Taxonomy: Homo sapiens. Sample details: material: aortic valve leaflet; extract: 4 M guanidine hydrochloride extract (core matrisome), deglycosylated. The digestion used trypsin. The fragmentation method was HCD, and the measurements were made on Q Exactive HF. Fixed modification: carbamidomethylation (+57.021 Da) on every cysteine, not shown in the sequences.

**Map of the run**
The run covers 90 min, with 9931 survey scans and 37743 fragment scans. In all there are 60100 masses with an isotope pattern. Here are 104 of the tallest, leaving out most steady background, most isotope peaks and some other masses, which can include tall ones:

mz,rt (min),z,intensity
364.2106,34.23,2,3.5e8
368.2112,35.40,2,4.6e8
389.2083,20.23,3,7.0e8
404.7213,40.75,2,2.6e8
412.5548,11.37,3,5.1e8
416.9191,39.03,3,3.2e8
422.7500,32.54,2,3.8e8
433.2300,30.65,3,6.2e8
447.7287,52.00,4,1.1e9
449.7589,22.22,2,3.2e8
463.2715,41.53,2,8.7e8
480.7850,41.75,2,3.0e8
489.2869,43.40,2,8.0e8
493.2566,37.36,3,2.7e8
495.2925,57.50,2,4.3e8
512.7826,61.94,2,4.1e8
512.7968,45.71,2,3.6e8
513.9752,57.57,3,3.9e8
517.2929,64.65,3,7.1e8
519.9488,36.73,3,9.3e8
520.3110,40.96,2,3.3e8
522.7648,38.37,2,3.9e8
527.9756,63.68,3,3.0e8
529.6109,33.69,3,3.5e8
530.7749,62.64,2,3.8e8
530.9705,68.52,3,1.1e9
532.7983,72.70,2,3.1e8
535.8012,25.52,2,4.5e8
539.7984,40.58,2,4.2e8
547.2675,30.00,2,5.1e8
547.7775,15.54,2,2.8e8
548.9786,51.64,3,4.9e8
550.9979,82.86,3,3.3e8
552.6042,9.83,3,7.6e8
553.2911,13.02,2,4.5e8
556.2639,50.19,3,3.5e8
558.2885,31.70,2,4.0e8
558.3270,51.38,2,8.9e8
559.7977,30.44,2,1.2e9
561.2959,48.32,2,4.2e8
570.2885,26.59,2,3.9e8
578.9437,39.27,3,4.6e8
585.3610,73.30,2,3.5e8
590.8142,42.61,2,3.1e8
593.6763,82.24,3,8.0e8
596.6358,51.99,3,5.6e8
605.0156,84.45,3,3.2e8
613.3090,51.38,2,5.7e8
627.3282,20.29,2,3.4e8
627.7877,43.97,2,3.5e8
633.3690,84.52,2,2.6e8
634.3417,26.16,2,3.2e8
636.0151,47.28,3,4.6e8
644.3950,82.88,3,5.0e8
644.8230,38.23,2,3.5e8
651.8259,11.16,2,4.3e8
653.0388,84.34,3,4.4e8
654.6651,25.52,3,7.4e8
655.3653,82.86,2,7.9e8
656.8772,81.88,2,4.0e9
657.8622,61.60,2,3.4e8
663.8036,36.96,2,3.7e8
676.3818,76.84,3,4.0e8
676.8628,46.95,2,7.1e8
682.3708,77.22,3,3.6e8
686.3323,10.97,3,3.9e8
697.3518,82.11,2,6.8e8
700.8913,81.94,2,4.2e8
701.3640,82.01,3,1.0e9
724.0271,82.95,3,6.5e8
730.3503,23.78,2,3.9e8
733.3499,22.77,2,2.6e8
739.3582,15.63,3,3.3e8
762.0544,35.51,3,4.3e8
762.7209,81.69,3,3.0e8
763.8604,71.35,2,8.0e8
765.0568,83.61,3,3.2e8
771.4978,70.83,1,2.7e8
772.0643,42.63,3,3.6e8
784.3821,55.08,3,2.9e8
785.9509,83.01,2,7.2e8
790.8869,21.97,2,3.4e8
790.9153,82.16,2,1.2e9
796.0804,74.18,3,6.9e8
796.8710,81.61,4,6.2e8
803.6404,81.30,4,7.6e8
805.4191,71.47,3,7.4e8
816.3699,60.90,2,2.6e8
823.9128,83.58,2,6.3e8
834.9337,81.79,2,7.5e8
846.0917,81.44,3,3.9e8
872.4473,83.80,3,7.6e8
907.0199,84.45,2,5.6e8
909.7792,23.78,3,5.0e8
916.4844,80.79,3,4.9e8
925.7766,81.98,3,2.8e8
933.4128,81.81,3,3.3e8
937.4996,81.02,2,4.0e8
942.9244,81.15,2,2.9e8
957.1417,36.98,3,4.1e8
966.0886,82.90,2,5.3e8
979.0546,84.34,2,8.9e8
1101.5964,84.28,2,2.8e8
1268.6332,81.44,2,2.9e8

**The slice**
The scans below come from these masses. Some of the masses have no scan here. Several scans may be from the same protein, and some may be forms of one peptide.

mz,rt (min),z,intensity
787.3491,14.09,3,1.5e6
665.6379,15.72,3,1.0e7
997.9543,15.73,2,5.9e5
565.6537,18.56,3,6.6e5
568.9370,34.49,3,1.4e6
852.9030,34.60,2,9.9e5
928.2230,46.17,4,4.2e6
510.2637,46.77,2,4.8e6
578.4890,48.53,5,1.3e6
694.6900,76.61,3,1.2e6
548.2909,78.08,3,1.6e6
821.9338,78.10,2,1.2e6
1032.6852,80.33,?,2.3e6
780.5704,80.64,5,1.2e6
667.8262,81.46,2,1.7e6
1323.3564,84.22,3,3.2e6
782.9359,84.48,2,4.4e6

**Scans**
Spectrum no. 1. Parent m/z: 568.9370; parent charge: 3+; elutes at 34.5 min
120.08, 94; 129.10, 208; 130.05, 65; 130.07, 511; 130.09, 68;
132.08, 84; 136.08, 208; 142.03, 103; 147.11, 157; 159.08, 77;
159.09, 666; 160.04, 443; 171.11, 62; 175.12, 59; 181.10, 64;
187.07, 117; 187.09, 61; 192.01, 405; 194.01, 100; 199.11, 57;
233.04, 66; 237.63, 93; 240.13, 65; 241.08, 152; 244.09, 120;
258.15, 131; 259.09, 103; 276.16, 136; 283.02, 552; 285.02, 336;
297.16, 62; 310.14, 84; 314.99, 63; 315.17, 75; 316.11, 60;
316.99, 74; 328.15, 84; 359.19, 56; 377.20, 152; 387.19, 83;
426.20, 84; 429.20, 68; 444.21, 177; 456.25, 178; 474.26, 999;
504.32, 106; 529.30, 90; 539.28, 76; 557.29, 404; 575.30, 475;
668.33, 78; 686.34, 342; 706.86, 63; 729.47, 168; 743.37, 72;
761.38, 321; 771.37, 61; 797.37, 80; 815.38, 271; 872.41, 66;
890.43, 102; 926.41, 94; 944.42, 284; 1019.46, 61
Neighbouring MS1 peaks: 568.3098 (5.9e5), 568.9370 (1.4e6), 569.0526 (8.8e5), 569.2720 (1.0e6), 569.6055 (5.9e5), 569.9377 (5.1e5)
Proposed peptides:
#1 KGEELEEEWTPTEK (confident)
Peak identities:
y(1) 147.11
y(2) 276.16
y(3) 377.20
y(4) 474.26
y(4) 2+ 237.63
y(5) 575.30
y(6) 761.38
y(7) 890.43
y(8) 1019.46
b(3) 315.17
b(4) 444.21
b(5) 557.29
b(6) 686.34
b(7) 815.38
b(8) 944.42
y(1)-H2O 129.10
y(1)-NH3 130.09
y(2)-H2O 258.15
y(3)-H2O 359.19
y(4)-H2O 456.25
y(6)-H2O 743.37
y(7)-H2O 872.41
b(3)-H2O 297.16
b(4)-H2O 426.20
b(5)-H2O 539.28
b(6)-H2O 668.33
b(7)-H2O 797.37
b(8)-H2O 926.41
a(5) 529.30
internal GE-CO 159.08
internal TP-CO 171.11
internal TP-H2O 181.10
internal GE 187.07
internal TP 199.11
internal EE-H2O 241.08
internal EE 259.09
internal PTE-H2O 310.14
internal GEE 316.11
internal PTE 328.15
internal GEEL 429.20
W immonium 159.09

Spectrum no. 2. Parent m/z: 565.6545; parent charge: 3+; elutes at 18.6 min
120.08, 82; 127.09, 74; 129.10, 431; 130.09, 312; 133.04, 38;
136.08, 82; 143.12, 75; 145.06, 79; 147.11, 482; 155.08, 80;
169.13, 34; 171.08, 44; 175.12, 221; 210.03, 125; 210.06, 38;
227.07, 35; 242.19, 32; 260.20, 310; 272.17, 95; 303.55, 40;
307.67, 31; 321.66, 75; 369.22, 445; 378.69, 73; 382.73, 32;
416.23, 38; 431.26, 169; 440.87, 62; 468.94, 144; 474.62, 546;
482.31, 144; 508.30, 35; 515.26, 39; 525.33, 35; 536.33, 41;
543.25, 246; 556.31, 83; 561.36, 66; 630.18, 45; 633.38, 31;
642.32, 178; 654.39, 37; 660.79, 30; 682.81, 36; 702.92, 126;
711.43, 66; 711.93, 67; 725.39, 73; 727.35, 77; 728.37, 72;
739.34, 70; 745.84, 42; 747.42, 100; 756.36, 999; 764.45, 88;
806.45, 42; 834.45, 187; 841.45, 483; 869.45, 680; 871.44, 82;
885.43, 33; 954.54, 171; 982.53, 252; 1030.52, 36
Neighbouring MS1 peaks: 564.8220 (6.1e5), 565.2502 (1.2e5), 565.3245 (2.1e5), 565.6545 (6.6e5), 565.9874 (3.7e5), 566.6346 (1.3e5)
Proposed peptides:
#1 SGEPPRPLPPAAPRPR (fairly confident)
Peak identities:
y(1) 175.12
y(2) 272.17
y(4) 525.33
y(7) 764.45
y(7) 2+ 382.73
y(8) 2+ 431.26
y(10) 2+ 536.33
y(13) 2+ 711.43
y(13) 3+ 474.62
b(2) 145.06
b(8) 834.45
y(4)-NH3 508.30
y(7)-NH3 747.42
y(12)-NH3 2+ 654.39
y(13)-NH3 2+ 702.92
a(8) 806.45
y(13) 2+ 13C 711.93
Likely also present: REQEVNILK (2+, m/z 564.82): y(1) 147.11, y(2) 260.20, b(4) 543.25, b(5) 642.32, b(6) 756.36, b(7) 869.45, b(8) 982.53

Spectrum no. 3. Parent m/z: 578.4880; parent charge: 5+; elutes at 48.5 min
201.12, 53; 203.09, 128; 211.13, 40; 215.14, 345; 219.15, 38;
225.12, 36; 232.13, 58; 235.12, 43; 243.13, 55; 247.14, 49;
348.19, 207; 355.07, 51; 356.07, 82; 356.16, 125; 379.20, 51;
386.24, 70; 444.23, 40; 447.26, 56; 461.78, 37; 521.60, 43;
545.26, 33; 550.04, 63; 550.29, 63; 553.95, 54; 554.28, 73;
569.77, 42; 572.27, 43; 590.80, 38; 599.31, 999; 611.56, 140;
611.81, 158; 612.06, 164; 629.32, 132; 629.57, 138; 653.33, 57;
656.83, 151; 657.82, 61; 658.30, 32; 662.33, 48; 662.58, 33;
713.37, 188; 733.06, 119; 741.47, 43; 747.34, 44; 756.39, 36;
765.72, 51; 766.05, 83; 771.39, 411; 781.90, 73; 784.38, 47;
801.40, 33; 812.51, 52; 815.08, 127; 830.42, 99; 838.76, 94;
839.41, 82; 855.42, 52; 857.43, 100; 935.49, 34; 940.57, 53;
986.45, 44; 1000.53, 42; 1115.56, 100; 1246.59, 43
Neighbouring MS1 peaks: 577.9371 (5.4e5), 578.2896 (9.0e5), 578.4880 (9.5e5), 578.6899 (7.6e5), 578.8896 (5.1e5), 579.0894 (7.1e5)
Proposed peptides:
#1 EIMAMN[+0.9840]GNRPIPHIDPSRPMTPQQR as its M+1 isotope (leaning)
#2 EIMAMNGN[+0.9840]RPIPHIDPSRPMTPQQR as its M+1 isotope (doubtful)
Peak identities under the best match:
y(7) 857.43
y(10) 2+ 599.31
y(11) 2+ 656.83
y(12) 2+ 713.37
y(13) 2+ 781.90
y(13) 3+ 521.60
y(14) 2+ 830.42
y(14) 3+ 553.95
y(16) 2+ 935.49
y(19) 3+ 733.06
y(20) 3+ 771.39
y(21) 3+ 815.08
y(22) 3+ 838.76
b(2) 243.13
y(7)-H2O 839.41
y(10)-NH3 2+ 590.80
b(2)-H2O 225.12
b(3)-H2O 356.16
a(2) 215.14
internal MA 203.09
internal PH 235.12
y(14) 3+ 13C 554.28

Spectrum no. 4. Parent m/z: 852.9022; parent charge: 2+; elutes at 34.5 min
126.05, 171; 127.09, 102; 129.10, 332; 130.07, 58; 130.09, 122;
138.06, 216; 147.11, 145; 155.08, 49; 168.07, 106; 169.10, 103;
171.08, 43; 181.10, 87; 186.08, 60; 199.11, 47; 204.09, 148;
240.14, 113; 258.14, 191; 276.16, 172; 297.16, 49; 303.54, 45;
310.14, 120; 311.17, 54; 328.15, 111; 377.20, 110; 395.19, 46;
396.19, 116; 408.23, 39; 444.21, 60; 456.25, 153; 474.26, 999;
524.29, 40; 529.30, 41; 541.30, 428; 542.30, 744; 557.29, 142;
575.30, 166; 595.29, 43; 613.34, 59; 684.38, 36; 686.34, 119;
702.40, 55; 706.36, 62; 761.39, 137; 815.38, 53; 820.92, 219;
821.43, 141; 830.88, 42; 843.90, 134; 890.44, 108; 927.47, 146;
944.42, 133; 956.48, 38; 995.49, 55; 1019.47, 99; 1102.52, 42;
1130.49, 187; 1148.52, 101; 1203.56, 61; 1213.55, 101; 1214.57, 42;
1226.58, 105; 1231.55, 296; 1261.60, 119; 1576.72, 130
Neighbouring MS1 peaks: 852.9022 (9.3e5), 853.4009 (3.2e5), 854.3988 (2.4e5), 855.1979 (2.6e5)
Same neutral mass as scan 1, in a different charge state and at about the same time. Shared peaks include scan 1's y(1), y(2), y(3), y(4), y(5), y(6), y(7) and y(8).
Proposed peptides:
#1 KGEELEEEWTPTEK (confident)
Peak identities:
y(1) 147.11
y(2) 276.16
y(3) 377.20
y(4) 474.26
y(5) 575.30
y(6) 761.39
y(7) 890.44
y(8) 1019.47
y(9) 1148.52
y(10) 1261.60
y(13) 1576.72
b(4) 444.21
b(5) 557.29
b(6) 686.34
b(7) 815.38
b(8) 944.42
b(9) 1130.49
b(10) 1231.55
y(1)-H2O 129.10
y(1)-NH3 130.09
y(2)-H2O 258.14
y(4)-H2O 456.25
b(2)-NH3 169.10
b(3)-H2O 297.16
b(10)-H2O 1213.55
a(5) 529.30
a(10) 1203.56
p-H2O 2+ 843.90
internal TP-H2O 181.10
internal TP 199.11
internal PTE-H2O 310.14
internal PTE 328.15

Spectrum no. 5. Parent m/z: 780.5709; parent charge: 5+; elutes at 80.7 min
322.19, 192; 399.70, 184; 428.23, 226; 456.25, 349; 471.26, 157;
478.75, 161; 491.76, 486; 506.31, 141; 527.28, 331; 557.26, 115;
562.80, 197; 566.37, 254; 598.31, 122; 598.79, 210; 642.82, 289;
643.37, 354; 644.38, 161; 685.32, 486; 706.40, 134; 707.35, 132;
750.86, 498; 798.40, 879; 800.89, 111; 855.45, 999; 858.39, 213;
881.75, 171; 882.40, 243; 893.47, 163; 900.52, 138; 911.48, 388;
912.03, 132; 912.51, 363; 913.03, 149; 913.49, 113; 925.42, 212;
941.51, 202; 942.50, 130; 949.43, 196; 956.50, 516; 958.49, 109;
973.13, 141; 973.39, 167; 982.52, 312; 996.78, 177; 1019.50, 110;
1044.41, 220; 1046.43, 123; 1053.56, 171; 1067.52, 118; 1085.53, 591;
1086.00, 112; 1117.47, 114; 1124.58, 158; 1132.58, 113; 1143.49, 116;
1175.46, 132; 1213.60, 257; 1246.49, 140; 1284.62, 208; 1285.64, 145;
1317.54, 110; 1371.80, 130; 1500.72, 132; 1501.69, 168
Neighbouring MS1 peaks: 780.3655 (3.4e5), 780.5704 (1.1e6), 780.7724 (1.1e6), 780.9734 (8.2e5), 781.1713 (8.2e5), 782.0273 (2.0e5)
Proposed peptides:
#1 TPTQEQLLAAAMAAARGEDEDEVSEAQETPDHAIFR as its M+1 isotope (confident)
Peak identities:
y(2) 322.19
y(4) 506.31
y(5) 643.37
y(7) 855.45
y(7) 2+ 428.23
y(8) 956.50
y(8) 2+ 478.75
y(9) 1085.53
y(10) 1213.60
y(11) 1284.62
y(11) 2+ 642.82
y(12) 2+ 707.35
y(13) 1500.72
y(13) 2+ 750.86
y(24) 3+ 881.75
y(25) 3+ 925.42
b(5) 557.26
b(6) 685.32
b(7) 798.40
b(8) 911.48
b(9) 982.52
b(10) 1053.56
y(9)-H2O 1067.52
y(10)-NH3 2+ 598.79
b(8)-H2O 893.47

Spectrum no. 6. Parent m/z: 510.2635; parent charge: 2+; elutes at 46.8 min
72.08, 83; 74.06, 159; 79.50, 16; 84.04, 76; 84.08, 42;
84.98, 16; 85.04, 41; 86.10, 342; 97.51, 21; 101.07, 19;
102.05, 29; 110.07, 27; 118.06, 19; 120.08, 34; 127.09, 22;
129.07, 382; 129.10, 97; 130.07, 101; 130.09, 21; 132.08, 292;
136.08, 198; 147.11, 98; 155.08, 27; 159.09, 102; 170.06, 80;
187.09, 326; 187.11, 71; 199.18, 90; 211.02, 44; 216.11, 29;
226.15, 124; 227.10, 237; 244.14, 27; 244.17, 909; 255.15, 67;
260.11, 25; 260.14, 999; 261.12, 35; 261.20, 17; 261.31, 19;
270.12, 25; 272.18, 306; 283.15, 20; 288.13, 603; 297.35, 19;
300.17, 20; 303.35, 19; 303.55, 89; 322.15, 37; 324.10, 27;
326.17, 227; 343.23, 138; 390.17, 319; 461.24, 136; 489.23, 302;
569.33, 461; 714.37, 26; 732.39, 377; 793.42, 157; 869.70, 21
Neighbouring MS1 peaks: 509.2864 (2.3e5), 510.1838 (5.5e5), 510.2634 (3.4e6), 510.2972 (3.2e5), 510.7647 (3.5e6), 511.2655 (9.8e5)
Proposed peptides:
#1 TWYPEVPK (confident)
Peak identities:
y(1) 147.11
y(2) 244.17
y(3) 343.23
y(5) 569.33
y(6) 732.39
b(2) 288.13
y(1)-H2O 129.10
y(1)-NH3 130.09
y(2)-H2O 226.15
b(2)-H2O 270.12
a(1) 74.06
a(2) 260.14
internal PE 227.10
internal PEV 326.17
internal YPE 390.17
internal YPEV 489.23
V immonium 72.08
E-H2O immonium 84.04
K-NH3 immonium 84.08
E immonium 102.05
Y immonium 136.08
W immonium 159.09

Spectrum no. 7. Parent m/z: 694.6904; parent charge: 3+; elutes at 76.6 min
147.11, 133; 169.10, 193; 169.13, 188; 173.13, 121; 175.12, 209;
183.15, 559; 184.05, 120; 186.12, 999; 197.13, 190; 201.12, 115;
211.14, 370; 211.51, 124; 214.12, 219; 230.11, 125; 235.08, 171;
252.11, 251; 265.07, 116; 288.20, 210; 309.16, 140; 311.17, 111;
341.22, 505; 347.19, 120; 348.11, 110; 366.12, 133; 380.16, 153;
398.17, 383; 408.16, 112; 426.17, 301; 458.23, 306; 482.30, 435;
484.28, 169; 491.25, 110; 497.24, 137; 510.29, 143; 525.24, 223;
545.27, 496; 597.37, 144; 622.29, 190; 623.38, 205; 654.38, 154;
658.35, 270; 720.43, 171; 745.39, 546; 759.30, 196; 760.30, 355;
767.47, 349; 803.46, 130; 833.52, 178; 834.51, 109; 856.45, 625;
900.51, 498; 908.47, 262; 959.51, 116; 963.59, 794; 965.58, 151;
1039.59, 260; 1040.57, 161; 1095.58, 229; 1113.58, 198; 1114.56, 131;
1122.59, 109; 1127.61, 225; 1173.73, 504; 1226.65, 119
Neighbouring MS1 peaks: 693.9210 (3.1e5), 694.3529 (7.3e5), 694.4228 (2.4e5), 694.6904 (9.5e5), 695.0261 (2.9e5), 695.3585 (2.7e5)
Proposed peptides:
#1 RDLVLSGDLGSLYAMTQDK (fairly confident)
Peak identities:
y(1) 147.11
y(4) 491.25
y(5) 622.29
b(4) 484.28
b(5) 597.37
b(8) 856.45
b(11) 1113.58
b(12) 1226.65
b(11)-H2O 1095.58

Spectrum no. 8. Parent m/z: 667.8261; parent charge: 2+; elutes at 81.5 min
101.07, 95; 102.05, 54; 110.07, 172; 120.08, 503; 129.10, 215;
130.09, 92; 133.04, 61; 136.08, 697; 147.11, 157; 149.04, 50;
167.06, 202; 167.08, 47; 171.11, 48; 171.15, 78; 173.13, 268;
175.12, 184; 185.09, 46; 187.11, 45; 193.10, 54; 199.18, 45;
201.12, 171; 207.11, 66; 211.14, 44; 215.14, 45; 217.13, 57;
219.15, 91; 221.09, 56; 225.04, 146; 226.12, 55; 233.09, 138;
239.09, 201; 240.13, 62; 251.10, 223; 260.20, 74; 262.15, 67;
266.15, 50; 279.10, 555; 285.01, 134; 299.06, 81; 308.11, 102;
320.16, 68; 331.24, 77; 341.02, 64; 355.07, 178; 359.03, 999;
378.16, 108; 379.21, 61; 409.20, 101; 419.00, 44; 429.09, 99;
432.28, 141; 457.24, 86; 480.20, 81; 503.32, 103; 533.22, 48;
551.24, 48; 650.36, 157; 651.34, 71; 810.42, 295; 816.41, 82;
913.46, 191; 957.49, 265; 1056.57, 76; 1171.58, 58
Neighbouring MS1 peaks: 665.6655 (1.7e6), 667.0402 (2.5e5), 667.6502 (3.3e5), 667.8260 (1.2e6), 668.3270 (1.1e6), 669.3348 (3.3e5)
Proposed peptides:
#1 YDVFCFATALK (confident)
Peak identities:
y(1) 147.11
y(2) 260.20
y(3) 331.24
y(4) 432.28
y(5) 503.32
y(7) 810.42
y(8) 957.49
y(9) 1056.57
y(10) 1171.58
b(2) 279.10
b(3) 378.16
y(1)-H2O 129.10
y(1)-NH3 130.09
a(2) 251.10
internal FAT 320.16
F immonium 120.08
C(cam) immonium 133.04
Y immonium 136.08

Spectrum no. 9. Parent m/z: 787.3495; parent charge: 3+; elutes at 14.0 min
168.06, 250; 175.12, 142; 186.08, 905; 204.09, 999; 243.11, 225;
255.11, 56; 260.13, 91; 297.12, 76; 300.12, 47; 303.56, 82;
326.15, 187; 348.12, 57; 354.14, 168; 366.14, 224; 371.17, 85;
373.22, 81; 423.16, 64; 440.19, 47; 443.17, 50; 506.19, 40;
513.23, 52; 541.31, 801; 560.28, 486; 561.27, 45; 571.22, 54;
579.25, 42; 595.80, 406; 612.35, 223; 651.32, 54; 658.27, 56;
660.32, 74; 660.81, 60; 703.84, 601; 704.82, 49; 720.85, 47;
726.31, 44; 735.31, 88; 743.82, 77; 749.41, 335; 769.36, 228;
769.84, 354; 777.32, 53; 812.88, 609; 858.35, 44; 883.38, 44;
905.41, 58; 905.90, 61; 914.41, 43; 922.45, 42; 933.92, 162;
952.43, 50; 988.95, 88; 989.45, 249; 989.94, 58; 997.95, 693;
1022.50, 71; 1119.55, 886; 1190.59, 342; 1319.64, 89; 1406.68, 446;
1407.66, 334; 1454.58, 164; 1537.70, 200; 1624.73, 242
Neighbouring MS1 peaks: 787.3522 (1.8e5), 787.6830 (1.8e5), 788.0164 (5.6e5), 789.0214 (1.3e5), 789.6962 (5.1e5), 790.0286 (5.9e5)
Proposed peptides:
#1 GAGGQSMSEAPTGDHAPAPTR with O-linked sugar of composition HexNAc1Hex1 (+365.132 Da) (unlocalised) (fairly confident)
Peak identities:
y(1) 175.12
y(3) 373.22
y(5) 541.31
y(6) 612.35
y(7) 749.41
y(10) 1022.50
y(11) 1119.55
y(11) 2+ 560.28
y(12) 1190.59
y(12) 2+ 595.80
y(13) 1319.64
y(13) 2+ 660.32
y(14) 1406.68
y(14) 2+ 703.84
y(15) 1537.70
y(15) 2+ 769.36
y(16) 1624.73
y(16) 2+ 812.88
y(18) 2+ 905.41
y(19) 2+ 933.92
b(4) 243.11
b(5) 371.17
y(13)-H2O 2+ 651.32
b(5)-NH3 354.14
b(6)-H2O 440.19
b(7)-H2O 571.22
b(10)-H2O 858.35
oxonium HexNAc-2H2O 168.06
oxonium HexNAc-H2O 186.08
oxonium HexNAc 204.09
oxonium HexHexNAc 366.14
Y0 2+ 997.95
internal MSE 348.12
internal PTGDHA 579.25

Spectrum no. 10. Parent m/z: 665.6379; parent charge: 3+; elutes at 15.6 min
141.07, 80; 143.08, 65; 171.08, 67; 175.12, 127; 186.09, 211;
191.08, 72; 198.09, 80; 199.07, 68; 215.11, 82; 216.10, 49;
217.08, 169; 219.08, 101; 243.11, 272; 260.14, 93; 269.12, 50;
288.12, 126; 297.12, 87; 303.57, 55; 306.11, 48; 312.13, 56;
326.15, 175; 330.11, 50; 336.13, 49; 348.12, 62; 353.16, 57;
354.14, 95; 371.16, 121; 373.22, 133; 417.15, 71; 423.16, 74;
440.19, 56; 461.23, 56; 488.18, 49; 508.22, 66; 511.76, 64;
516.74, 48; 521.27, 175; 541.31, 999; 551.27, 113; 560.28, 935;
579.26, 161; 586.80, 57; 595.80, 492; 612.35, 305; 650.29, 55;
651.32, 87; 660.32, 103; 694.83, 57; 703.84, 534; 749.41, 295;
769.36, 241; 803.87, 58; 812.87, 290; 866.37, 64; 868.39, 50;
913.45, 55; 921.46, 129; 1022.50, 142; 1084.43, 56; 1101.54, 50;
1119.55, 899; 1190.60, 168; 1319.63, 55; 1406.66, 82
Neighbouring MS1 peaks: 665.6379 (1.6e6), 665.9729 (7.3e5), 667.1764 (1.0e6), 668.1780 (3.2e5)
Proposed peptides:
#1 GAGGQSMSEAPTGDHAPAPTR (confident)
Peak identities:
y(1) 175.12
y(3) 373.22
y(5) 541.31
y(6) 612.35
y(7) 749.41
y(9) 921.46
y(9) 2+ 461.23
y(10) 1022.50
y(10) 2+ 511.76
y(11) 1119.55
y(11) 2+ 560.28
y(12) 1190.60
y(12) 2+ 595.80
y(13) 1319.63
y(13) 2+ 660.32
y(14) 1406.66
y(14) 2+ 703.84
y(15) 2+ 769.36
y(16) 2+ 812.87
b(3) 186.09
b(4) 243.11
y(11)-H2O 1101.54
y(11)-H2O 2+ 551.27
y(12)-H2O 2+ 586.80
y(13)-H2O 2+ 651.32
y(14)-H2O 2+ 694.83
y(16)-H2O 2+ 803.87
y(17)-NH3 2+ 868.39
b(5)-H2O 353.16
b(5)-NH3 354.14
b(6)-H2O 440.19
a(4) 215.11
internal SM-CO 191.08
internal QS-H2O 198.09
internal SE-H2O 199.07
internal QS 216.10
internal SE 217.08
internal SM 219.08
internal SEA 288.12
internal SMS 306.11
internal MSE 348.12
internal PTGDH 508.22
internal PTGDHA 579.26

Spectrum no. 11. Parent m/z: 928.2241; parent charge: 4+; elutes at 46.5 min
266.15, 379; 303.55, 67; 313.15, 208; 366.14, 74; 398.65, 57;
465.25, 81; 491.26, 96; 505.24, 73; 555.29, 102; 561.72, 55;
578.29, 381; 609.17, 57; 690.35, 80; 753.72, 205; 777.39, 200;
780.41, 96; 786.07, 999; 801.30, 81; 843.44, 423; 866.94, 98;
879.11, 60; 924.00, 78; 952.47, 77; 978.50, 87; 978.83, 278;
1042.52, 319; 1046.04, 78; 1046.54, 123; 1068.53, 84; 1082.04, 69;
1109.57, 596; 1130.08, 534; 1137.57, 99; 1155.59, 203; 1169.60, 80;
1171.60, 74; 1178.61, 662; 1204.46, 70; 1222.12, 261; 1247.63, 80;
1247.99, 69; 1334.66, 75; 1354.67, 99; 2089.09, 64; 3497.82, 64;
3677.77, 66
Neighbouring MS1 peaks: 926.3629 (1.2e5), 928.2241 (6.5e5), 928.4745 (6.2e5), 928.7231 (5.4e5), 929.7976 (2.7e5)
Proposed peptides:
#1 AQPPAPQSPPAPQSPPAGTLSGLSQTHPSQ[+0.9840]QHVGLSR (tentative)
#2 AQPPAPQSPPAPQSPPAGTLSGLSQTHPSQQ[+0.9840]HVGLSR (tentative)
Localization is not certain.
Peak identities under the best match:
y(7) 3+ 266.15
y(10) 1109.57
y(10) 2+ 555.29
y(16) 2+ 866.94
y(16) 3+ 578.29
y(20) 2+ 1046.04
y(22) 2+ 1130.08
y(22) 3+ 753.72
y(23) 2+ 1178.61
y(23) 3+ 786.07
y(24) 2+ 1222.12
y(26) 2+ 1334.66
y(29) 3+ 978.50
b(5) 465.25
b(7) 690.35
b(8) 777.39
b(11) 1042.52
b(14) 1354.67
y(23)-H2O 2+ 1169.60
internal PQS 313.15
internal PPAPQ 491.26
y(29) 3+ 13C 978.83
y(20) 2+ 13C 1046.54

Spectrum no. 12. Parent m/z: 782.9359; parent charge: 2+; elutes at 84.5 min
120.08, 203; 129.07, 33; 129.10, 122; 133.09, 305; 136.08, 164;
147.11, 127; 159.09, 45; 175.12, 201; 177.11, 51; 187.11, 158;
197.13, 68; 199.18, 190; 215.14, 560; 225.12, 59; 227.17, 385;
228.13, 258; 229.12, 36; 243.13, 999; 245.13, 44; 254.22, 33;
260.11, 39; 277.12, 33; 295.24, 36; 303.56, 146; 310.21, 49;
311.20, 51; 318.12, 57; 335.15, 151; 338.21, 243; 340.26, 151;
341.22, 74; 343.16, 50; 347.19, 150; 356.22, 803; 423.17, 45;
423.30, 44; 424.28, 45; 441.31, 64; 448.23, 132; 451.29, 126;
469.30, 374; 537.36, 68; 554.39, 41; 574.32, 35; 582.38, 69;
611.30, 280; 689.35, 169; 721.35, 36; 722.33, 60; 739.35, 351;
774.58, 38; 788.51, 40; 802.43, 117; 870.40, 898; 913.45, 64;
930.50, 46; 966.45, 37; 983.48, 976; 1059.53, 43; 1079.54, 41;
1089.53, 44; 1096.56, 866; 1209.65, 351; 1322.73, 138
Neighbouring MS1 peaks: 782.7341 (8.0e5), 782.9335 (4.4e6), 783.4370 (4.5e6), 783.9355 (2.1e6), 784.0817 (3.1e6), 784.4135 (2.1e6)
Proposed peptides:
#1 ELLLLLMQYLCR (confident)
Peak identities:
y(1) 175.12
y(2) 335.15
y(3) 448.23
y(4) 611.30
y(5) 739.35
y(6) 870.40
y(7) 983.48
y(8) 1096.56
y(9) 1209.65
y(10) 1322.73
b(2) 243.13
b(3) 356.22
b(4) 469.30
b(5) 582.38
y(2)-NH3 318.12
y(5)-NH3 722.33
y(7)-NH3 966.45
y(8)-NH3 1079.54
b(2)-H2O 225.12
b(3)-H2O 338.21
b(4)-H2O 451.29
a(2) 215.14
a(4) 441.31
a(5) 554.39
internal LL-CO 199.18
internal LL 227.17
internal LM 245.13
internal MQ 260.11
internal LLL 340.26
internal MQY 423.17
Y immonium 136.08

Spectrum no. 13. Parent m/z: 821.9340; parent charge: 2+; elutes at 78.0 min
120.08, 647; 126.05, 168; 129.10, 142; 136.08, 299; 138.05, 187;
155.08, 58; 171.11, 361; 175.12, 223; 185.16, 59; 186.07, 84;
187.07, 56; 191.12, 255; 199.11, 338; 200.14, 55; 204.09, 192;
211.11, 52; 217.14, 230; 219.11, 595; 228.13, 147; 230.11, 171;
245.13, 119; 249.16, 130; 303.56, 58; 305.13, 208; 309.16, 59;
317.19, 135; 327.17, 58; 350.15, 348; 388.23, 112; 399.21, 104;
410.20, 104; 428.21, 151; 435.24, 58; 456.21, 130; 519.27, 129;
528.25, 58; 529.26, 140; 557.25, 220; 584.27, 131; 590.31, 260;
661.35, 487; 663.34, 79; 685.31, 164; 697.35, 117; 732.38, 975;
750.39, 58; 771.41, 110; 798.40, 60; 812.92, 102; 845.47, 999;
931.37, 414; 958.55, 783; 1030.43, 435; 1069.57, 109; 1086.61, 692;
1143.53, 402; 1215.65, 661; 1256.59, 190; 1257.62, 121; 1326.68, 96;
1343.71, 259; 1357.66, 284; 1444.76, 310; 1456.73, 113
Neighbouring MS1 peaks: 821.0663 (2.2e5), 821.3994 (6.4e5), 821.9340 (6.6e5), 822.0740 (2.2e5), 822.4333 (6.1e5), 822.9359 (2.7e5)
Proposed peptides:
#1 TPTQEQLLAAAMAAAR (confident)
Peak identities:
y(1) 175.12
y(4) 388.23
y(5) 519.27
y(6) 590.31
y(7) 661.35
y(8) 732.38
y(9) 845.47
y(10) 958.55
y(11) 1086.61
y(12) 1215.65
y(13) 1343.71
y(14) 1444.76
y(15) 2+ 771.41
b(2) 199.11
b(4) 428.21
b(5) 557.25
b(6) 685.31
b(7) 798.40
b(13) 1326.68
b(4)-H2O 410.20
a(2) 171.11
a(5) 529.26
internal TQ 230.11
internal PTQ-H2O 309.16
internal PTQ 327.17
internal PTQE 456.21
internal PTQEQ 584.27
internal PTQEQL 697.35

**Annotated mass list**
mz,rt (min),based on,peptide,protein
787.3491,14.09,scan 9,GAGGQSMSEAPTGDHAPAPTR with O-linked sugar of composition HexNAc1Hex1 (+365.132 Da); the site is not settled,LTBP2
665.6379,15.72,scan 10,GAGGQSMSEAPTGDHAPAPTR,LTBP2
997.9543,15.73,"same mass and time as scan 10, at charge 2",GAGGQSMSEAPTGDHAPAPTR,LTBP2
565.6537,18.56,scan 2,SGEPPRPLPPAAPRPR,LTBP2
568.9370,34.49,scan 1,KGEELEEEWTPTEK,AEBP1
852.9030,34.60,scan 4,KGEELEEEWTPTEK,AEBP1
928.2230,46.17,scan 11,AQPPAPQSPPAPQSPPAGTLSGLSQTHPSQ[+0.9840]QHVGLSR (only a guess),"LTBP2, if the peptide is right"
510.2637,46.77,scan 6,TWYPEVPK,C4BPA
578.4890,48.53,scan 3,EIMAMN[+0.9840]GNRPIPHIDPSRPMTPQQR as its M+1 isotope (uncertain),AEBP1
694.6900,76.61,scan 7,RDLVLSGDLGSLYAMTQDK,PLXNB2
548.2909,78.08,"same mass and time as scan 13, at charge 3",TPTQEQLLAAAMAAAR,AEBP1
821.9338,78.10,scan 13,TPTQEQLLAAAMAAAR,AEBP1
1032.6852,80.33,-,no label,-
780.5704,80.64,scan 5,TPTQEQLLAAAMAAARGEDEDEVSEAQETPDHAIFR as its M+1 isotope,AEBP1
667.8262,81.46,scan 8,YDVFCFATALK,HAPLN3
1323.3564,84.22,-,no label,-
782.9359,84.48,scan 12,ELLLLLMQYLCR,AEBP1

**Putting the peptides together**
- Scans 1, 3, 4, 5, 12 and 13: 5 peptides of Adipocyte enhancer-binding protein 1 (AEBP1, Q8IUX7). These scans cover residues 369-382, 633-644, 778-813 and 992-1016 of its 1158 residues.
- Scans 2, 9 and 10: 2 peptides of Latent-transforming growth factor beta-binding protein 2 (LTBP2, Q14767). These scans cover residues 533-548 and 1390-1410 of its 1821 residues. Scan 11 may belong here too.